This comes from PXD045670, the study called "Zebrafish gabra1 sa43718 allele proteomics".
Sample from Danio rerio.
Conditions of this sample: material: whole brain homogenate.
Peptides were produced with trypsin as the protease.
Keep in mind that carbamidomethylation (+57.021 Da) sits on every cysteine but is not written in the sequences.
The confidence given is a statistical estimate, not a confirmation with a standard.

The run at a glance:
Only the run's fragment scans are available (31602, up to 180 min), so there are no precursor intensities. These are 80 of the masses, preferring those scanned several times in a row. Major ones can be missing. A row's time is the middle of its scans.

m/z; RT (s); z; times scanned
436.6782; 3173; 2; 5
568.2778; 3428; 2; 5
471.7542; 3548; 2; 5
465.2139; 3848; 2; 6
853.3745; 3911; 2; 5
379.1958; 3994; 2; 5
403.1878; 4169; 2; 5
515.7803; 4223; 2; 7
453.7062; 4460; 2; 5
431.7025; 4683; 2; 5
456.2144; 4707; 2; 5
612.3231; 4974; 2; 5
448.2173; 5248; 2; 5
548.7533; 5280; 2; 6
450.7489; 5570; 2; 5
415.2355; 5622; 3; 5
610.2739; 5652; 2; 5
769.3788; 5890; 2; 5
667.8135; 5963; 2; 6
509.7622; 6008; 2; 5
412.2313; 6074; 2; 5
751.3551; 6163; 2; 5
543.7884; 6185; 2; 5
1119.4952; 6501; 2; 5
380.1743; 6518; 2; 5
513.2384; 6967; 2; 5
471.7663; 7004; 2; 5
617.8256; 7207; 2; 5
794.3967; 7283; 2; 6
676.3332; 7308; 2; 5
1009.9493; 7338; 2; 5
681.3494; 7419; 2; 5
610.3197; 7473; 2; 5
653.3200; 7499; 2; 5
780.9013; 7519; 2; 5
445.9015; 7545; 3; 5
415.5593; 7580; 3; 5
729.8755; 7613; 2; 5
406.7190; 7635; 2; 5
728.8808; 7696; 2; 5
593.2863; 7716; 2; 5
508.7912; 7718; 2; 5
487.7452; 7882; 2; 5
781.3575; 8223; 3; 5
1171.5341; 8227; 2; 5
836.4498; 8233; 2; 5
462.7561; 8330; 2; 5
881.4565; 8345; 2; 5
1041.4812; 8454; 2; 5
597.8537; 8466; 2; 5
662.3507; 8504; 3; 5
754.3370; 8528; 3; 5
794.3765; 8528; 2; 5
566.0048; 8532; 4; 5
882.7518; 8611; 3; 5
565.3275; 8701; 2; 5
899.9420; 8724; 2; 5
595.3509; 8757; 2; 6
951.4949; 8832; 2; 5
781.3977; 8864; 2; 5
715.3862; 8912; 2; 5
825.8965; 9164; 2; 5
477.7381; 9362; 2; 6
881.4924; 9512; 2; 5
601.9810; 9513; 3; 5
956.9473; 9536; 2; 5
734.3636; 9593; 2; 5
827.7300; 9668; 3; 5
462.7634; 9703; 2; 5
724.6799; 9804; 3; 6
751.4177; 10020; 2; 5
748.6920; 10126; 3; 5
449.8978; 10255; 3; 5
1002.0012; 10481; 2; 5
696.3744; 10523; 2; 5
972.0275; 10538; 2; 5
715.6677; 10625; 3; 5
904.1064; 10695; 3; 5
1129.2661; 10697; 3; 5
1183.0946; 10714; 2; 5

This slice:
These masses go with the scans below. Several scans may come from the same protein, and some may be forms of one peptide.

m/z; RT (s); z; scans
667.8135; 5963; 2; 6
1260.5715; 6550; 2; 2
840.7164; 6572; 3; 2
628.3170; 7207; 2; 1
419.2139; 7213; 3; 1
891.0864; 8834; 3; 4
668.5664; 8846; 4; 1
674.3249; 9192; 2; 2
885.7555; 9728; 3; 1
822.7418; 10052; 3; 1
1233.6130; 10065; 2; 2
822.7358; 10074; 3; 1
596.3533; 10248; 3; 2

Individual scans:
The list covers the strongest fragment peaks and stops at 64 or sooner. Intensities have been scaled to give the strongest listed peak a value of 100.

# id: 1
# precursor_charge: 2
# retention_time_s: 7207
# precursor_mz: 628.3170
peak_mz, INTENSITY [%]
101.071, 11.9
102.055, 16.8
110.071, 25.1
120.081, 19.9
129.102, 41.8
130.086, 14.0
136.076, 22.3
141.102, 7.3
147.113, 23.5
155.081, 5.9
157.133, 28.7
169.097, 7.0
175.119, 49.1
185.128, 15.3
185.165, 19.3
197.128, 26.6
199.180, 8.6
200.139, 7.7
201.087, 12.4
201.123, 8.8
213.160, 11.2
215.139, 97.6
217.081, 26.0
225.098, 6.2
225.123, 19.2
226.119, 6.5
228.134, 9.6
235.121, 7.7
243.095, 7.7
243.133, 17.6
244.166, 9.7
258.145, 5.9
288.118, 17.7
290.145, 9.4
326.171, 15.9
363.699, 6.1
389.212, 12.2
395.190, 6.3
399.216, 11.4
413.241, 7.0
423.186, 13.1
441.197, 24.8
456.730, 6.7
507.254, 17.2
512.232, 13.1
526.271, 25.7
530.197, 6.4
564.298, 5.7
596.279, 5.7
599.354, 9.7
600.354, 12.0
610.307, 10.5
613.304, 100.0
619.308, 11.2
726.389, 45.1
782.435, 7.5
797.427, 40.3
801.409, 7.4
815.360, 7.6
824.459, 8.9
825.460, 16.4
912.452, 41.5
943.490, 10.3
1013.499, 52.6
Candidates:
1. ELTDAISHVDR, probability 99%
Assigned peaks: 175.119 y1; 290.145 y2; 389.212 y3; 526.271 y4; 613.304 y5; 726.389 y6; 363.699 y6 2+; 797.427 y7; 399.216 y7 2+; 912.452 y8; 456.730 y8 2+; 1013.499 y9; 507.254 y9 2+; 243.133 b2; 596.279 y5-NH3; 225.123 b2-H2O; 326.171 b3-H2O; 441.197 b4-H2O; 512.232 b5-H2O; 102.055 a1; 215.139 a2; 619.308 parent-H2O 2+; 157.133 internal AI-CO; 185.128 internal AI; 201.123 internal IS; 217.081 internal TD; 225.098 internal SH; 288.118 internal TDA; 110.071 immonium H

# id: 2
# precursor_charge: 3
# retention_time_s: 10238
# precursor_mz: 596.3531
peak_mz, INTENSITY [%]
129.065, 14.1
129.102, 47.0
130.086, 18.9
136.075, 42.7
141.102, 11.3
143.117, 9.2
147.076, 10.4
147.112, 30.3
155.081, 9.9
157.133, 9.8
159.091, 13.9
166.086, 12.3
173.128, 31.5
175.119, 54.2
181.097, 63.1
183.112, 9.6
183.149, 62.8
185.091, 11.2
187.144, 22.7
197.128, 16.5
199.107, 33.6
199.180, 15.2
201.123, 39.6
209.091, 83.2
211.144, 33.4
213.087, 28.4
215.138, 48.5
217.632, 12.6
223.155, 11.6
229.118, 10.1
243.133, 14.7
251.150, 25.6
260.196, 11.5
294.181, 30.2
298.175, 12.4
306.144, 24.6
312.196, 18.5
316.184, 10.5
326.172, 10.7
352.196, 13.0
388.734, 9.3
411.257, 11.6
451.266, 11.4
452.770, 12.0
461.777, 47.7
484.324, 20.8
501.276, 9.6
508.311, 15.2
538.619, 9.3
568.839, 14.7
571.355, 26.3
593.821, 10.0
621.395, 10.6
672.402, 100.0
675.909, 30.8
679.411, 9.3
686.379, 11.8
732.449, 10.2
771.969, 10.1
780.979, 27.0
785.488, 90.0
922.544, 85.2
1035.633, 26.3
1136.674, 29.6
Candidates:
1. EPPLTLTIHLTSPLVR, probability 99%
Assigned peaks: 175.119 y1; 484.324 y4; 571.355 y5; 672.402 y6; 785.488 y7; 922.544 y8; 461.777 y8 2+; 1035.633 y9; 1136.674 y10; 568.839 y10 2+; 675.909 y12 2+; 732.449 y13 2+; 780.979 y14 2+; 452.770 y8-H2O 2+; 771.969 y14-H2O 2+; 209.091 b2-H2O; 306.144 b3-H2O; 199.107 a2; 183.149 internal PL-CO; 185.091 internal SP; 187.144 internal LT-CO; 197.128 internal LT-H2O; 211.144 internal PL; 215.138 internal LT; 223.155 internal IH-CO; 251.150 internal IH; 298.175 internal SPL; 316.184 internal TLT; 352.196 internal TIH

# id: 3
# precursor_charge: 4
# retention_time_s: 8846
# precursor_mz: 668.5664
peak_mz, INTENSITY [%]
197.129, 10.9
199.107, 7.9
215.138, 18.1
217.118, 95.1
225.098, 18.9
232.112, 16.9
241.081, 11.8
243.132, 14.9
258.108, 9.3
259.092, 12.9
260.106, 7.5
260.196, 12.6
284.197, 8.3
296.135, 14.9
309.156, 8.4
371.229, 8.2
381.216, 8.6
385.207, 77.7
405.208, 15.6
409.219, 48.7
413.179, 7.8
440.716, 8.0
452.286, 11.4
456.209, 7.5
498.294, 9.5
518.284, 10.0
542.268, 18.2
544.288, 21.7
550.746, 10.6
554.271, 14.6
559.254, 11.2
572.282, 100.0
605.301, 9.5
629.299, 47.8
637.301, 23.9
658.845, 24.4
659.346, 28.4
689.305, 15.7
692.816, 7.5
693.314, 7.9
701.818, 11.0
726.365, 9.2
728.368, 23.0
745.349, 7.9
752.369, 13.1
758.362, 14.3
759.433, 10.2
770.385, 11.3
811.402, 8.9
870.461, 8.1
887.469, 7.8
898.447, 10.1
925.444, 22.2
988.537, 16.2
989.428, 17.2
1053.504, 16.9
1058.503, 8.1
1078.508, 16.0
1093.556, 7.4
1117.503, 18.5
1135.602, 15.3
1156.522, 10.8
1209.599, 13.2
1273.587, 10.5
Candidates:
1. HSAIYPTQEELEGVQNM[Oxidation]VSHTER, probability 99%
Assigned peaks: 405.208 y3; 542.268 y4; 629.299 y5; 728.368 y6; 1117.503 y9; 559.254 y9 2+; 1273.587 y11; 637.301 y11 2+; 701.818 y12 2+; 758.362 y13 2+; 225.098 b2; 296.135 b3; 409.219 b4; 572.282 b5; 770.385 b7; 898.447 b8; 1156.522 b10; 811.402 y7-CH4SO; 925.444 y8-CH4SO; 1053.504 y9-CH4SO; 550.746 y9-NH3 2+; 1209.599 y11-CH4SO; 605.301 y11-CH4SO 2+; 692.816 y12-H2O 2+; 693.314 y12-NH3 2+; 726.365 y13-CH4SO 2+; 554.271 b5-H2O; 752.369 b7-H2O; 440.716 b8-H2O 2+; 544.288 a5; 199.107 internal PT; 215.138 internal EL-CO; 241.081 internal EE-H2O; 243.132 internal EL; 258.108 internal QE; 259.092 internal EE; 456.209 internal PTQE

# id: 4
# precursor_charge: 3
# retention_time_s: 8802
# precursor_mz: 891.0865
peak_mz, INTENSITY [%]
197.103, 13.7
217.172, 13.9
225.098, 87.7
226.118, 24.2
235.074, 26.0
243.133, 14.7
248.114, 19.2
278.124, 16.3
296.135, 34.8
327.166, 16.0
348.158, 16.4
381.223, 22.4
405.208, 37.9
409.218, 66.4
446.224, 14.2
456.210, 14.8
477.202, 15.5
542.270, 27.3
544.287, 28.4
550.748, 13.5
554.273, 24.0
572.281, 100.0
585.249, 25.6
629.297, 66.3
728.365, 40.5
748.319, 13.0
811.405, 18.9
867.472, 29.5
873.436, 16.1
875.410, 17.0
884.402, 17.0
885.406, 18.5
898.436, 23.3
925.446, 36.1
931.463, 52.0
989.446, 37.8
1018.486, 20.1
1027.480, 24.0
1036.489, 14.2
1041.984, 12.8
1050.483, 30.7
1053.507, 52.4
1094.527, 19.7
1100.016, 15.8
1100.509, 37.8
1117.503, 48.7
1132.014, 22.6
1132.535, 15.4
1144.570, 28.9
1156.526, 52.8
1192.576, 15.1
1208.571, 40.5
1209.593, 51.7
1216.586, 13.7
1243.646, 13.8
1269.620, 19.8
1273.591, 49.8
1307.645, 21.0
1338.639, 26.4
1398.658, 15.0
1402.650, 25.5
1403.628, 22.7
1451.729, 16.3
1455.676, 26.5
The same neutral mass as scan 3, at another charge. Shared peaks include that scan's b8, b10, y3, y4, y5, y6, y9 and y11.
Candidates:
1. HSAIYPTQEELEGVQNM[Oxidation]VSHTER, probability 99%
Assigned peaks: 405.208 y3; 542.270 y4; 629.297 y5; 728.365 y6; 875.410 y7; 989.446 y8; 1117.503 y9; 1273.591 y11; 1050.483 y18 2+; 1132.014 y19 2+; 225.098 b2; 296.135 b3; 409.218 b4; 572.281 b5; 898.436 b8; 1027.480 b9; 1156.526 b10; 1269.620 b11; 1398.658 b12; 1455.676 b13; 811.405 y7-CH4SO; 925.446 y8-CH4SO; 1053.507 y9-CH4SO; 550.748 y9-NH3 2+; 1209.593 y11-CH4SO; 1338.639 y12-CH4SO; 1451.729 y13-CH4SO; 1018.486 y18-CH4SO 2+; 1100.016 y19-CH4SO 2+; 278.124 b3-H2O; 554.273 b5-H2O; 197.103 a2; 381.223 a4; 544.287 a5; 885.406 parent-NH3 3+; 243.133 internal EL; 327.166 internal PTQ; 456.210 internal PTQE; 585.249 internal PTQEE; 1100.509 y19-CH4SO 2+ isotope

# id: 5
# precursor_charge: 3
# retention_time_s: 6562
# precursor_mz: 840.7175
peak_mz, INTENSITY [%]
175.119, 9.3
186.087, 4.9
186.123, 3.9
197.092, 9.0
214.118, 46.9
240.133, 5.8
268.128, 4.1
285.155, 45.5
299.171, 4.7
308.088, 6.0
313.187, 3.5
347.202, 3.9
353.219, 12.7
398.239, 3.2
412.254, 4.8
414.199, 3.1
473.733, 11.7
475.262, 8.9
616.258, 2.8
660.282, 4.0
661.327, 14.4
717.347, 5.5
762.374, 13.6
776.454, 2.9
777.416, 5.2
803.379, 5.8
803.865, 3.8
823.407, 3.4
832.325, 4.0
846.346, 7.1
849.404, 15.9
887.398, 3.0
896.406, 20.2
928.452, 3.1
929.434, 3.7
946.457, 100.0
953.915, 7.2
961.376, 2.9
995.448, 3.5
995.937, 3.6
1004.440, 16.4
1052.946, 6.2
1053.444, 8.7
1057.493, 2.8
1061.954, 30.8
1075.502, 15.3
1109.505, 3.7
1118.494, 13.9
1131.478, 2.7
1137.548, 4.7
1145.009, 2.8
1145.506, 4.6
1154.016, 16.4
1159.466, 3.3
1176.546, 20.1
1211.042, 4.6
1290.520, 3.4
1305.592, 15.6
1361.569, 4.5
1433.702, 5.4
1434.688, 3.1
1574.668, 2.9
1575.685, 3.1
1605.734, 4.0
Candidates:
1. VNALDTDGEGDKETEPSTGEQATR, probability 99%
Assigned peaks: 175.119 y1; 347.202 y3; 475.262 y4; 661.327 y6; 762.374 y7; 849.404 y8; 946.457 y9; 473.733 y9 2+; 1075.502 y10; 1176.546 y11; 1305.592 y12; 717.347 y13 2+; 1605.734 y15; 896.406 y17 2+; 953.915 y18 2+; 1004.440 y19 2+; 1061.954 y20 2+; 1118.494 y21 2+; 1154.016 y22 2+; 1211.042 y23 2+; 214.118 b2; 285.155 b3; 398.239 b4; 1574.668 b15; 928.452 y9-H2O; 929.434 y9-NH3; 1057.493 y10-H2O; 887.398 y17-H2O 2+; 1052.946 y20-H2O 2+; 1053.444 y20-NH3 2+; 1145.009 y22-H2O 2+; 1145.506 y22-NH3 2+; 197.092 b2-NH3; 268.128 b3-NH3; 186.123 a2; 186.087 internal NA; 299.171 internal NAL; 414.199 internal NALD

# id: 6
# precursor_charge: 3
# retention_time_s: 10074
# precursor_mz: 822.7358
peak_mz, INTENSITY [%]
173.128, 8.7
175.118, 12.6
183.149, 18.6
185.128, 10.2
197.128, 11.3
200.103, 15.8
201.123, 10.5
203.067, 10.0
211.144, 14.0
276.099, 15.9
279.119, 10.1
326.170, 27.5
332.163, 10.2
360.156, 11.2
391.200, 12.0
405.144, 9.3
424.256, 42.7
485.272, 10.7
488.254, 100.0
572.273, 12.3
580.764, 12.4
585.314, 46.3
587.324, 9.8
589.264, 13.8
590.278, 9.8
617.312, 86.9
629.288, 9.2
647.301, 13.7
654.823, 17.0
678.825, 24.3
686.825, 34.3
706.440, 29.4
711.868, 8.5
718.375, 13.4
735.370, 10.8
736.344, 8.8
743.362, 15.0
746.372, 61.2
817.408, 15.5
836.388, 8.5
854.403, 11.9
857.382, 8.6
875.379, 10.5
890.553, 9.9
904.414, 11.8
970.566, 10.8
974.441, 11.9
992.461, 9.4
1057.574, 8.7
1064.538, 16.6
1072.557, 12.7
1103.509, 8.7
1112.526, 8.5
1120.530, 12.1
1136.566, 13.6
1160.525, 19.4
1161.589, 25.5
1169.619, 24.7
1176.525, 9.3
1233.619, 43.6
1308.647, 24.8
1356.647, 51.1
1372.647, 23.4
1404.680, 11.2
Candidates:
1. SDTPIDYTVQIPPSTTYVPPM[Oxidation]K, probability 90%
Assigned peaks: 391.200 y3; 488.254 y4; 587.324 y5; 1136.566 y10; 617.312 y11 2+; 203.067 b2; 629.288 b6; 992.461 b9; 1120.530 b10; 1233.619 b11; 424.256 y4-CH4SO; 1169.619 y11-CH4SO; 585.314 y11-CH4SO 2+; 875.379 b8-H2O; 974.441 b9-H2O; 1103.509 b10-NH3; 326.170 internal PID; 647.301 internal PPSTTY

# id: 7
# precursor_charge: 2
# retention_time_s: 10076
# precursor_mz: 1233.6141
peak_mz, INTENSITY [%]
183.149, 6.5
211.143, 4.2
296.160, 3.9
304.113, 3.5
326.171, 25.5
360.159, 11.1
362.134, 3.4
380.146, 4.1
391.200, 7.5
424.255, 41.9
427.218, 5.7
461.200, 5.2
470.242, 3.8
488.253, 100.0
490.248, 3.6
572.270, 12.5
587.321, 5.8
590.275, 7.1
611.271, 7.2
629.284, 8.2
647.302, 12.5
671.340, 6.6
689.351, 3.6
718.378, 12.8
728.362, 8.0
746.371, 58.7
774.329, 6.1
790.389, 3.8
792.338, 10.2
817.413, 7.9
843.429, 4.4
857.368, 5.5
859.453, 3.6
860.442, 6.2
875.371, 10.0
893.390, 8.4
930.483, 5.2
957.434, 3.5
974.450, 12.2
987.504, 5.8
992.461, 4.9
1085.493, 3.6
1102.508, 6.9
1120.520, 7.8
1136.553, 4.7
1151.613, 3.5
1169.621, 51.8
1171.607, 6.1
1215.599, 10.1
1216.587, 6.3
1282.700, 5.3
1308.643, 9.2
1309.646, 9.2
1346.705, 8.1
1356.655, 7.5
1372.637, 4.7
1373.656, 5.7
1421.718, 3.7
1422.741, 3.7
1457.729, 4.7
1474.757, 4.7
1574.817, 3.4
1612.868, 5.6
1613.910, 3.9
Same neutral mass as scan 6, at another charge and at about the same time. Shared peaks include scan 6's b6, b9, b10, y3, y4, y5 and y10.
Candidates:
1. SDTPIDYTVQIPPSTTYVPPM[Oxidation]K, probability 90%
Assigned peaks: 391.200 y3; 488.253 y4; 587.321 y5; 1136.553 y10; 1346.705 y12; 1474.757 y13; 304.113 b3; 629.284 b6; 792.338 b7; 893.390 b8; 992.461 b9; 1120.520 b10; 424.255 y4-CH4SO; 470.242 y4-H2O; 1169.621 y11-CH4SO; 1282.700 y12-CH4SO; 1457.729 y13-NH3; 611.271 b6-H2O; 774.329 b7-H2O; 875.371 b8-H2O; 974.450 b9-H2O; 1102.508 b10-H2O; 1215.599 b11-H2O; 1216.587 b11-NH3; 326.171 internal PID; 362.134 internal DYT-H2O; 380.146 internal DYT; 427.218 internal DTPI; 647.302 internal PPSTTY; 689.351 internal PIDYTV

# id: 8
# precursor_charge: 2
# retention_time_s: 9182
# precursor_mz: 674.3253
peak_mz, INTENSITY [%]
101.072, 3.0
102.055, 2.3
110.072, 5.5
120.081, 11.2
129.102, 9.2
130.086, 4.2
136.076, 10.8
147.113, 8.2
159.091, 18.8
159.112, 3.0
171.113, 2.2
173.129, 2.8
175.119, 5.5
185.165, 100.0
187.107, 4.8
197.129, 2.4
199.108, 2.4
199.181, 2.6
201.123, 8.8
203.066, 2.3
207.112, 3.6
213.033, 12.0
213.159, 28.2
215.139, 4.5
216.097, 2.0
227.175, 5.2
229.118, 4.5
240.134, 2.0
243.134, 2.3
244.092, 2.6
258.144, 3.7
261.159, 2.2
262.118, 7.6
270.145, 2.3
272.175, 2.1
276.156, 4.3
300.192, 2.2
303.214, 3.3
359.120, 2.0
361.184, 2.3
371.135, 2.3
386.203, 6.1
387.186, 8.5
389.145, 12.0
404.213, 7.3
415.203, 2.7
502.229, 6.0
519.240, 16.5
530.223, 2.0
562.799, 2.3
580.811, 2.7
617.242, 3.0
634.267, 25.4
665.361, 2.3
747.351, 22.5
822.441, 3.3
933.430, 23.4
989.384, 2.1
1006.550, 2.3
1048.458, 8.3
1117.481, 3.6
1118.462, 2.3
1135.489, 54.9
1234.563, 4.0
Candidates:
1. LVSDWLDDQEK, probability 99%
Assigned peaks: 147.113 y1; 276.156 y2; 404.213 y3; 519.240 y4; 634.267 y5; 747.351 y6; 933.430 y7; 1048.458 y8; 1135.489 y9; 1234.563 y10; 213.159 b2; 300.192 b3; 129.102 y1-H2O; 130.086 y1-NH3; 258.144 y2-H2O; 386.203 y3-H2O; 387.186 y3-NH3; 617.242 y5-NH3; 1117.481 y9-H2O; 1118.462 y9-NH3; 185.165 a2; 159.112 internal VS-CO; 187.107 internal VS; 201.123 internal LD-CO; 203.066 internal SD; 216.097 internal DQ-CO; 229.118 internal LD; 244.092 internal DQ; 359.120 internal DDQ; 371.135 internal SDW-H2O; 389.145 internal SDW; 502.229 internal SDWL; 530.223 internal DWLD; 101.072 immonium Q; 102.055 immonium E; 159.091 immonium W

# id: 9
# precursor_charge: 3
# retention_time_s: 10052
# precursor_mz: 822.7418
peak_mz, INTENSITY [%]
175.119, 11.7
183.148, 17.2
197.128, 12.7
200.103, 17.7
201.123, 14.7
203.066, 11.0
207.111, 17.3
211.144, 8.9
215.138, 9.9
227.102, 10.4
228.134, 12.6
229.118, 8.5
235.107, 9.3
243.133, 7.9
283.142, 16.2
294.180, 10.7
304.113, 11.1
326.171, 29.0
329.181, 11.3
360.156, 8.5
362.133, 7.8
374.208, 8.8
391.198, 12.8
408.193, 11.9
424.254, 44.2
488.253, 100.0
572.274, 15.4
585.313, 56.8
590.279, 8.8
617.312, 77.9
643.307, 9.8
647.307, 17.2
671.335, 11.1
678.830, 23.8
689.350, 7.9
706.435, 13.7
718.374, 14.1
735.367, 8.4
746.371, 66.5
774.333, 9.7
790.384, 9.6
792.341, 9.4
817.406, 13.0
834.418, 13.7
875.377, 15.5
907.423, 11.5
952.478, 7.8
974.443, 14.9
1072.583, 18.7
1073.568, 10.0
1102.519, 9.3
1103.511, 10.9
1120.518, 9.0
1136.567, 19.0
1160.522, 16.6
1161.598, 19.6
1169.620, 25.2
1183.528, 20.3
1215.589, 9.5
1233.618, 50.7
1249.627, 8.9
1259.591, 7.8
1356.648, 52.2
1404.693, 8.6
Same neutral mass as scan 7, in a different charge state and at about the same time. Shared peaks include scan 7's b3, b7, b10, y3, y4 and y10.
Candidates:
1. SDTPIDYTVQIPPSTTYVPPM[Oxidation]K, probability 90%
Assigned peaks: 391.198 y3; 488.253 y4; 952.478 y8; 1136.567 y10; 617.312 y11 2+; 203.066 b2; 304.113 b3; 792.341 b7; 1120.518 b10; 424.254 y4-CH4SO; 1169.620 y11-CH4SO; 585.313 y11-CH4SO 2+; 774.333 b7-H2O; 875.377 b8-H2O; 974.443 b9-H2O; 1215.589 b11-H2O; 294.180 internal VPP; 326.171 internal PID; 329.181 internal TVQ; 590.279 internal PIDYT; 647.307 internal PPSTTY; 689.350 internal PIDYTV

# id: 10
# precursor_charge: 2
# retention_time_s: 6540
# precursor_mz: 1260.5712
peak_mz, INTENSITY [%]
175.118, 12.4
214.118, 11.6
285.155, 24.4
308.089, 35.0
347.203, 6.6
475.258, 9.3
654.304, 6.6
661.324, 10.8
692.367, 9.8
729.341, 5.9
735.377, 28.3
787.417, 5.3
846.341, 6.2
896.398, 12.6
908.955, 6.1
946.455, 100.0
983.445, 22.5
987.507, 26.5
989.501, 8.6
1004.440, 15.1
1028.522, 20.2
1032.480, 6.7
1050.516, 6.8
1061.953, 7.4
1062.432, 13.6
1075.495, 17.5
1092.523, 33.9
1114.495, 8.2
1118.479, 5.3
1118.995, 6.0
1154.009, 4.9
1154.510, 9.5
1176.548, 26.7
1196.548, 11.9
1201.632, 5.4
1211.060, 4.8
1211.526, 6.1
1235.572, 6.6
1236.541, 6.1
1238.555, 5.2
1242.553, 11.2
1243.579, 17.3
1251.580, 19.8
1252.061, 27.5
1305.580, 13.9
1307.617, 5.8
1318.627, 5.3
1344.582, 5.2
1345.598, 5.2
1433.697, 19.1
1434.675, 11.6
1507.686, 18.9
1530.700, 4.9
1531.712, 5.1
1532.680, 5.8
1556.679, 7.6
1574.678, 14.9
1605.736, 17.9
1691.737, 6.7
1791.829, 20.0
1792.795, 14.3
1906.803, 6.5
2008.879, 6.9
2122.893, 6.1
The same neutral mass as scan 5, at another charge and at about the same time. The peaks in common include that scan's y11, y12, y15, y17 2+, y19 2+, y20 2+, y21 2+ and y22 2+.
Candidates:
1. VNALDTDGEGDKETEPSTGEQATR, probability 99%
Assigned peaks: 175.118 y1; 347.203 y3; 475.258 y4; 661.324 y6; 946.455 y9; 1075.495 y10; 1176.548 y11; 1305.580 y12; 1433.697 y13; 1605.736 y15; 896.398 y17 2+; 1906.803 y18; 1004.440 y19 2+; 2122.893 y20; 1061.953 y20 2+; 1118.479 y21 2+; 1154.009 y22 2+; 214.118 b2; 285.155 b3; 729.341 b7; 1344.582 b13; 1574.678 b15; 1530.700 y14-H2O; 1556.679 b15-H2O; 1251.580 parent-H2O 2+; 1252.061 parent-NH3 2+; 1154.510 y22 2+ isotope; 1531.712 y14-H2O isotope

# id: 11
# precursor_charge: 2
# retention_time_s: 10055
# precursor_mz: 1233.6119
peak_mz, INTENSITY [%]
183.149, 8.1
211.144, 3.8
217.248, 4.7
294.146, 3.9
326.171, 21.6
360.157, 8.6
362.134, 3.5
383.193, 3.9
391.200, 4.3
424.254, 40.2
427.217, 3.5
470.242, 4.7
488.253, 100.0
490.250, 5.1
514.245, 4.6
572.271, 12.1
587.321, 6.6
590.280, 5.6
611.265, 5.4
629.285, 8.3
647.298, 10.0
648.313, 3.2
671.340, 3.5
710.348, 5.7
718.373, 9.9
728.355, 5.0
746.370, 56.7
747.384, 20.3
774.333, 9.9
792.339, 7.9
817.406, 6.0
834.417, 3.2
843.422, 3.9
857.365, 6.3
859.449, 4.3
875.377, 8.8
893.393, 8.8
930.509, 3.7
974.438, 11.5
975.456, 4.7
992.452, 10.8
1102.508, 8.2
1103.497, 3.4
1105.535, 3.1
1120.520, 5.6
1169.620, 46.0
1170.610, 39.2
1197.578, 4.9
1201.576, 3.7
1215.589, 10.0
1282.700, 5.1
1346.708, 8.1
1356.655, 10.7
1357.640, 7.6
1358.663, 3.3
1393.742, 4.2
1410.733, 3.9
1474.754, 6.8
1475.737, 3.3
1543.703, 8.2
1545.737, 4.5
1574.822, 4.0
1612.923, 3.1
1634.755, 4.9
Same precursor as scan 7 and at about the same time. Recurring here: that scan's b8, b9, b10, y3, y4, y5, y12 and y13.
Candidates:
1. SDTPIDYTVQIPPSTTYVPPM[Oxidation]K, probability 90%
Assigned peaks: 294.146 y2; 391.200 y3; 488.253 y4; 587.321 y5; 1346.708 y12; 1474.754 y13; 514.245 b5; 629.285 b6; 792.339 b7; 893.393 b8; 992.452 b9; 1120.520 b10; 424.254 y4-CH4SO; 470.242 y4-H2O; 834.417 y7-NH3; 1169.620 y11-CH4SO; 1282.700 y12-CH4SO; 611.265 b6-H2O; 774.333 b7-H2O; 875.377 b8-H2O; 974.438 b9-H2O; 1102.508 b10-H2O; 1103.497 b10-NH3; 1215.589 b11-H2O; 326.171 internal PID; 383.193 internal PPST; 427.217 internal DTPI; 590.280 internal PIDYT; 647.298 internal PPSTTY

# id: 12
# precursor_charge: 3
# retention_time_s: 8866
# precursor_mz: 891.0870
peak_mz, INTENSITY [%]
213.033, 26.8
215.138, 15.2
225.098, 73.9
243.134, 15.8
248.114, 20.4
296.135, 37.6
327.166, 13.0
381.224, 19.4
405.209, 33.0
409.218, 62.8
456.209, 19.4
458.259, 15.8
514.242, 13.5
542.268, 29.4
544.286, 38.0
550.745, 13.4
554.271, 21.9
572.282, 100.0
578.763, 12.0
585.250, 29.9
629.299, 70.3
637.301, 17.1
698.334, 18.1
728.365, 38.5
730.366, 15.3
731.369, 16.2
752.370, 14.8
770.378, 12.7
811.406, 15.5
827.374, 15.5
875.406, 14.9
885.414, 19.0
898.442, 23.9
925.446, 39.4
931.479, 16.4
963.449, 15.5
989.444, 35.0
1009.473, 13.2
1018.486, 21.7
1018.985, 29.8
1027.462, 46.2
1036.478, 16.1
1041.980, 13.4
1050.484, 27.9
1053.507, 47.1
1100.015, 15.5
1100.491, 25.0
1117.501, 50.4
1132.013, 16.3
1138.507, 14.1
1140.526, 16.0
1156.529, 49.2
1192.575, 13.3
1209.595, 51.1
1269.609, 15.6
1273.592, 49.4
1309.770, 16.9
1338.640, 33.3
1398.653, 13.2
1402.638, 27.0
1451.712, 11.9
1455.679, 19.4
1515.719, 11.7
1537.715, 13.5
Same precursor as scan 4. Recurring here: that scan's y5, y6, y7, y8, y9, y11, y18 2+ and y19 2+.
Candidates:
1. HSAIYPTQEELEGVQNM[Oxidation]VSHTER, probability 99%
Assigned peaks: 405.209 y3; 542.268 y4; 629.299 y5; 728.365 y6; 875.406 y7; 989.444 y8; 1117.501 y9; 1273.592 y11; 637.301 y11 2+; 1402.638 y12; 1515.719 y13; 1050.484 y18 2+; 1132.013 y19 2+; 225.098 b2; 296.135 b3; 409.218 b4; 572.282 b5; 770.378 b7; 898.442 b8; 514.242 b9 2+; 1156.529 b10; 578.763 b10 2+; 1269.609 b11; 1398.653 b12; 1455.679 b13; 811.406 y7-CH4SO; 925.446 y8-CH4SO; 1053.507 y9-CH4SO; 550.745 y9-NH3 2+; 1209.595 y11-CH4SO; 1338.640 y12-CH4SO; 1451.712 y13-CH4SO; 1018.486 y18-CH4SO 2+; 1041.980 y18-NH3 2+; 1100.015 y19-CH4SO 2+; 554.271 b5-H2O; 752.370 b7-H2O; 1009.473 b9-H2O; 1138.507 b10-H2O; 1537.715 b14-NH3; 381.224 a4; 544.286 a5; 885.414 parent-NH3 3+; 215.138 internal EL-CO; 243.134 internal EL; 327.166 internal PTQ; 456.209 internal PTQE; 585.250 internal PTQEE; 698.334 internal PTQEEL; 1018.985 y18-CH4SO 2+ isotope

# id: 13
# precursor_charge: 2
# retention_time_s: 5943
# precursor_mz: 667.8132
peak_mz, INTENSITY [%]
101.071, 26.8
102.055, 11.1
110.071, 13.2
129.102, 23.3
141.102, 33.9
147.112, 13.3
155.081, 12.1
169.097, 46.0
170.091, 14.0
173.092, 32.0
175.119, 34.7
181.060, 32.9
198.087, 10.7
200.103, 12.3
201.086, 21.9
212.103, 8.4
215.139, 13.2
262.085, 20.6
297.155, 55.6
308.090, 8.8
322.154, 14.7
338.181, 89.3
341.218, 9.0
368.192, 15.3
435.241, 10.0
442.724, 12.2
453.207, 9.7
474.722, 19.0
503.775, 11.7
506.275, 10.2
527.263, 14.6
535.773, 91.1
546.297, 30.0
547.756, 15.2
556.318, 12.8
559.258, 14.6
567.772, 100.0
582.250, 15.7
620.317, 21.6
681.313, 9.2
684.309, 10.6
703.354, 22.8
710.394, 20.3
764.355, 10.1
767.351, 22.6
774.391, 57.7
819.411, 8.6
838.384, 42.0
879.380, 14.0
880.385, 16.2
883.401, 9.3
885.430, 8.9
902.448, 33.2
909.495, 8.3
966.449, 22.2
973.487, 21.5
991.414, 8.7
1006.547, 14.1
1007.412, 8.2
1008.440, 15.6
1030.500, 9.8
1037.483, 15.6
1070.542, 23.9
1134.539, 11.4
Candidates:
1. AEPAQAM[Oxidation]NALM[Oxidation]R, probability 99%
Assigned peaks: 175.119 y1; 322.154 y2; 435.241 y3; 506.275 y4; 620.317 y5; 767.351 y6; 838.384 y7; 966.449 y8; 1037.483 y9; 1134.539 y10; 567.772 y10 2+; 201.086 b2; 556.318 y5-CH4SO; 703.354 y6-CH4SO; 774.391 y7-CH4SO; 902.448 y8-CH4SO; 973.487 y9-CH4SO; 1070.542 y10-CH4SO; 535.773 y10-CH4SO 2+; 559.258 y10-NH3 2+; 173.092 a2; 297.155 internal PAQ; 368.192 internal PAQA; 101.071 immonium Q; 102.055 immonium E

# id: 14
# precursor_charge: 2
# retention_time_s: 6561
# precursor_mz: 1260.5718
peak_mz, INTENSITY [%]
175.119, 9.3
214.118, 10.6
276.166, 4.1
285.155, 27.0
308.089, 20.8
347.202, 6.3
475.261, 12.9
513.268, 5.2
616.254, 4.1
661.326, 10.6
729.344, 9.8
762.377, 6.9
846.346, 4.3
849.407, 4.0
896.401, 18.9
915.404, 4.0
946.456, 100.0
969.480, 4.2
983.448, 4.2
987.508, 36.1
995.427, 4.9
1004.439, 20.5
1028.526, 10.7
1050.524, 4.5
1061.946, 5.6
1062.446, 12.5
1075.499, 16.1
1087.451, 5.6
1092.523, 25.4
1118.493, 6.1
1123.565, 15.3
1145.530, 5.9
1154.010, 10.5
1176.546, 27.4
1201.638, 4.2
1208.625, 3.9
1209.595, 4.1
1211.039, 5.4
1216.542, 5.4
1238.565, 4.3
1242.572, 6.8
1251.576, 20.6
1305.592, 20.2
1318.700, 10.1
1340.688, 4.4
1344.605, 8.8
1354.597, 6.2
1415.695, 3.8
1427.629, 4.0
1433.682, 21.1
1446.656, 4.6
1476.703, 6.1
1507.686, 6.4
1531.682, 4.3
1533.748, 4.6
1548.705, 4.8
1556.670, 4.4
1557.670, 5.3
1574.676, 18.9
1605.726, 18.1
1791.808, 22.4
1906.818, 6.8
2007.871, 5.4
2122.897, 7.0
Same precursor as scan 10 and at about the same time. The peaks in common include that scan's y15, y17 2+, y18, y19 2+, y20, y20 2+, y21 2+ and y22 2+.
Candidates:
1. VNALDTDGEGDKETEPSTGEQATR, probability 99%
Assigned peaks: 175.119 y1; 276.166 y2; 347.202 y3; 475.261 y4; 661.326 y6; 762.377 y7; 849.407 y8; 946.456 y9; 1075.499 y10; 1176.546 y11; 1305.592 y12; 1433.682 y13; 1548.705 y14; 1605.726 y15; 1791.808 y17; 896.401 y17 2+; 1906.818 y18; 2007.871 y19; 1004.439 y19 2+; 2122.897 y20; 1061.946 y20 2+; 1118.493 y21 2+; 1154.010 y22 2+; 1211.039 y23 2+; 214.118 b2; 285.155 b3; 513.268 b5; 729.344 b7; 915.404 b9; 1087.451 b11; 1574.676 b15; 1531.682 y14-NH3; 995.427 y19-H2O 2+; 1427.629 b14-H2O; 1556.670 b15-H2O; 1062.446 y20 2+ isotope; 1557.670 b15-H2O isotope

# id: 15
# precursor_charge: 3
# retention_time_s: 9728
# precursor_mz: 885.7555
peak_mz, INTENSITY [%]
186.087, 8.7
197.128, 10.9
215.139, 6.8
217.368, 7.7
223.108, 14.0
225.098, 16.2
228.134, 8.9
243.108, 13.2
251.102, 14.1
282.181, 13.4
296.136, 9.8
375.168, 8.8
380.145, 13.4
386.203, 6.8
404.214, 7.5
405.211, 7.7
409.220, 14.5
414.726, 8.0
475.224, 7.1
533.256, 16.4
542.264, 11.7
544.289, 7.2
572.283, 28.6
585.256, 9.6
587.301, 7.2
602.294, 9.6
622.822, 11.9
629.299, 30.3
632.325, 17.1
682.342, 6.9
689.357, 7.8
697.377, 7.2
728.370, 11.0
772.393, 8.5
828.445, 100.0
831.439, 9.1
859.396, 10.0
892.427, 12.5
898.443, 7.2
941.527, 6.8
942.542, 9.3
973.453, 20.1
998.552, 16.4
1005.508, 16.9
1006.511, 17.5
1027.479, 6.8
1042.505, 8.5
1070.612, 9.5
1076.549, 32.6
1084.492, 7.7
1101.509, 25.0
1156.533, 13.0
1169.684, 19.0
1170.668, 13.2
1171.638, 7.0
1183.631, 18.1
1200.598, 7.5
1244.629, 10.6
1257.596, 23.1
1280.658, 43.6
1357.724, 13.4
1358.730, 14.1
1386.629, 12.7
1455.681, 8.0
Against scan 3, this peptide measures about 15.99 Da lighter. Recurring here: scan 3's b4, b5, b8, b10, y3, y4, y5 and y6. Shifted by that mass: that scan's y9 to 1101.509, y11 to 1257.596.
Candidates:
1. HSAIYPTQEELEGVQNMVSHTER, probability 99%
Assigned peaks: 405.211 y3; 542.264 y4; 629.299 y5; 728.370 y6; 859.396 y7; 973.453 y8; 1101.509 y9; 1200.598 y10; 1257.596 y11; 1386.629 y12; 1042.505 y18 2+; 225.098 b2; 296.136 b3; 409.220 b4; 572.283 b5; 898.443 b8; 1027.479 b9; 1156.533 b10; 1455.681 b13; 1084.492 y9-NH3; 544.289 a5; 585.256 internal PTQEE
Likely also present: AVENVNQHIAPALIGQGIPVVEQEK/3 at m/z 885.15, with 404.214 y3; 533.256 y4; 632.325 y5; 828.445 y7; 892.427 b8; 941.527 y8; 998.552 y9; 1005.508 b9; 1076.549 b10; 1183.631 y11; 1357.724 b13

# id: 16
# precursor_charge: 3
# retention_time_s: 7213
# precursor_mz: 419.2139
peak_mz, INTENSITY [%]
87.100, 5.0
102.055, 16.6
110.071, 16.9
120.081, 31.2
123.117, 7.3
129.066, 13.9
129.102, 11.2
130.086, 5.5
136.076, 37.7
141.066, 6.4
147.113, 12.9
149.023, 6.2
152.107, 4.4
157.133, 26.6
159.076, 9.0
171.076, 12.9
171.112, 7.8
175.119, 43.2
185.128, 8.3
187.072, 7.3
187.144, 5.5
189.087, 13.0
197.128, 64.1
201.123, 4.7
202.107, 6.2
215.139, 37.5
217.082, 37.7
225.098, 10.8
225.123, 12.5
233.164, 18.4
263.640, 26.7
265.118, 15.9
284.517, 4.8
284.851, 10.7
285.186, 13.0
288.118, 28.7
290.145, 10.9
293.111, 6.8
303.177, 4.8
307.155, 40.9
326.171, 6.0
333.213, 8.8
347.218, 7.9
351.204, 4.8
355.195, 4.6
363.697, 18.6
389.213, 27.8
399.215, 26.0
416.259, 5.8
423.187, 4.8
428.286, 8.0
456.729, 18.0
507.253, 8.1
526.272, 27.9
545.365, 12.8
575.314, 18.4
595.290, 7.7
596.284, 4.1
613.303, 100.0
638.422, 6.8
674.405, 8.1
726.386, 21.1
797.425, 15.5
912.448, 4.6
The same neutral mass as scan 1, in a different charge state and at about the same time. Recurring here: that scan's y5, y6, y6 2+, y7, y7 2+, y8, y8 2+ and y9 2+.
Candidates:
1. ELTDAISHVDR, probability 99%
Assigned peaks: 175.119 y1; 290.145 y2; 389.213 y3; 526.272 y4; 263.640 y4 2+; 613.303 y5; 307.155 y5 2+; 726.386 y6; 363.697 y6 2+; 797.425 y7; 399.215 y7 2+; 912.448 y8; 456.729 y8 2+; 507.253 y9 2+; 595.290 y5-H2O; 225.123 b2-H2O; 326.171 b3-H2O; 102.055 a1; 215.139 a2; 157.133 internal AI-CO; 159.076 internal DA-CO; 185.128 internal AI; 187.072 internal DA; 189.087 internal TD-CO; 201.123 internal IS; 217.082 internal TD; 225.098 internal SH; 288.118 internal TDA; 110.071 immonium H

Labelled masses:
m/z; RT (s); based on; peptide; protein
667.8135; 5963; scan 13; AEPAQAM[Oxidation]NALM[Oxidation]R; ilf3
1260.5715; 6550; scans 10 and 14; VNALDTDGEGDKETEPSTGEQATR; ilf3
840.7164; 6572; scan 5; VNALDTDGEGDKETEPSTGEQATR; ilf3
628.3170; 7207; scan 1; ELTDAISHVDR; ilf3
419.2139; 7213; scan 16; ELTDAISHVDR; ilf3
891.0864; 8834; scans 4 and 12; HSAIYPTQEELEGVQNM[Oxidation]VSHTER; ilf3
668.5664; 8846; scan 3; HSAIYPTQEELEGVQNM[Oxidation]VSHTER; ilf3
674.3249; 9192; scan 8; LVSDWLDDQEK; ilf3
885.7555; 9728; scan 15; HSAIYPTQEELEGVQNMVSHTER; ilf3
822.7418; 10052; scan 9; SDTPIDYTVQIPPSTTYVPPM[Oxidation]K; ilf3
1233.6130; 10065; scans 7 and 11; SDTPIDYTVQIPPSTTYVPPM[Oxidation]K; ilf3
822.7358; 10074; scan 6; SDTPIDYTVQIPPSTTYVPPM[Oxidation]K; ilf3
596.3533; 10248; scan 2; EPPLTLTIHLTSPLVR; ilf3

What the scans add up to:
- Scans 1, 2, 3, 4, 5, 6, 7, 8, 9, 10, 11, 12, 13, 14, 15 and 16: 7 peptides of Interleukin enhancer-binding factor 3 homolog (ilf3, Q6NXA4). These scans cover residues 24-46, 50-60, 65-88, 164-179, 300-310, 351-372 and 401-412 of its 833 residues.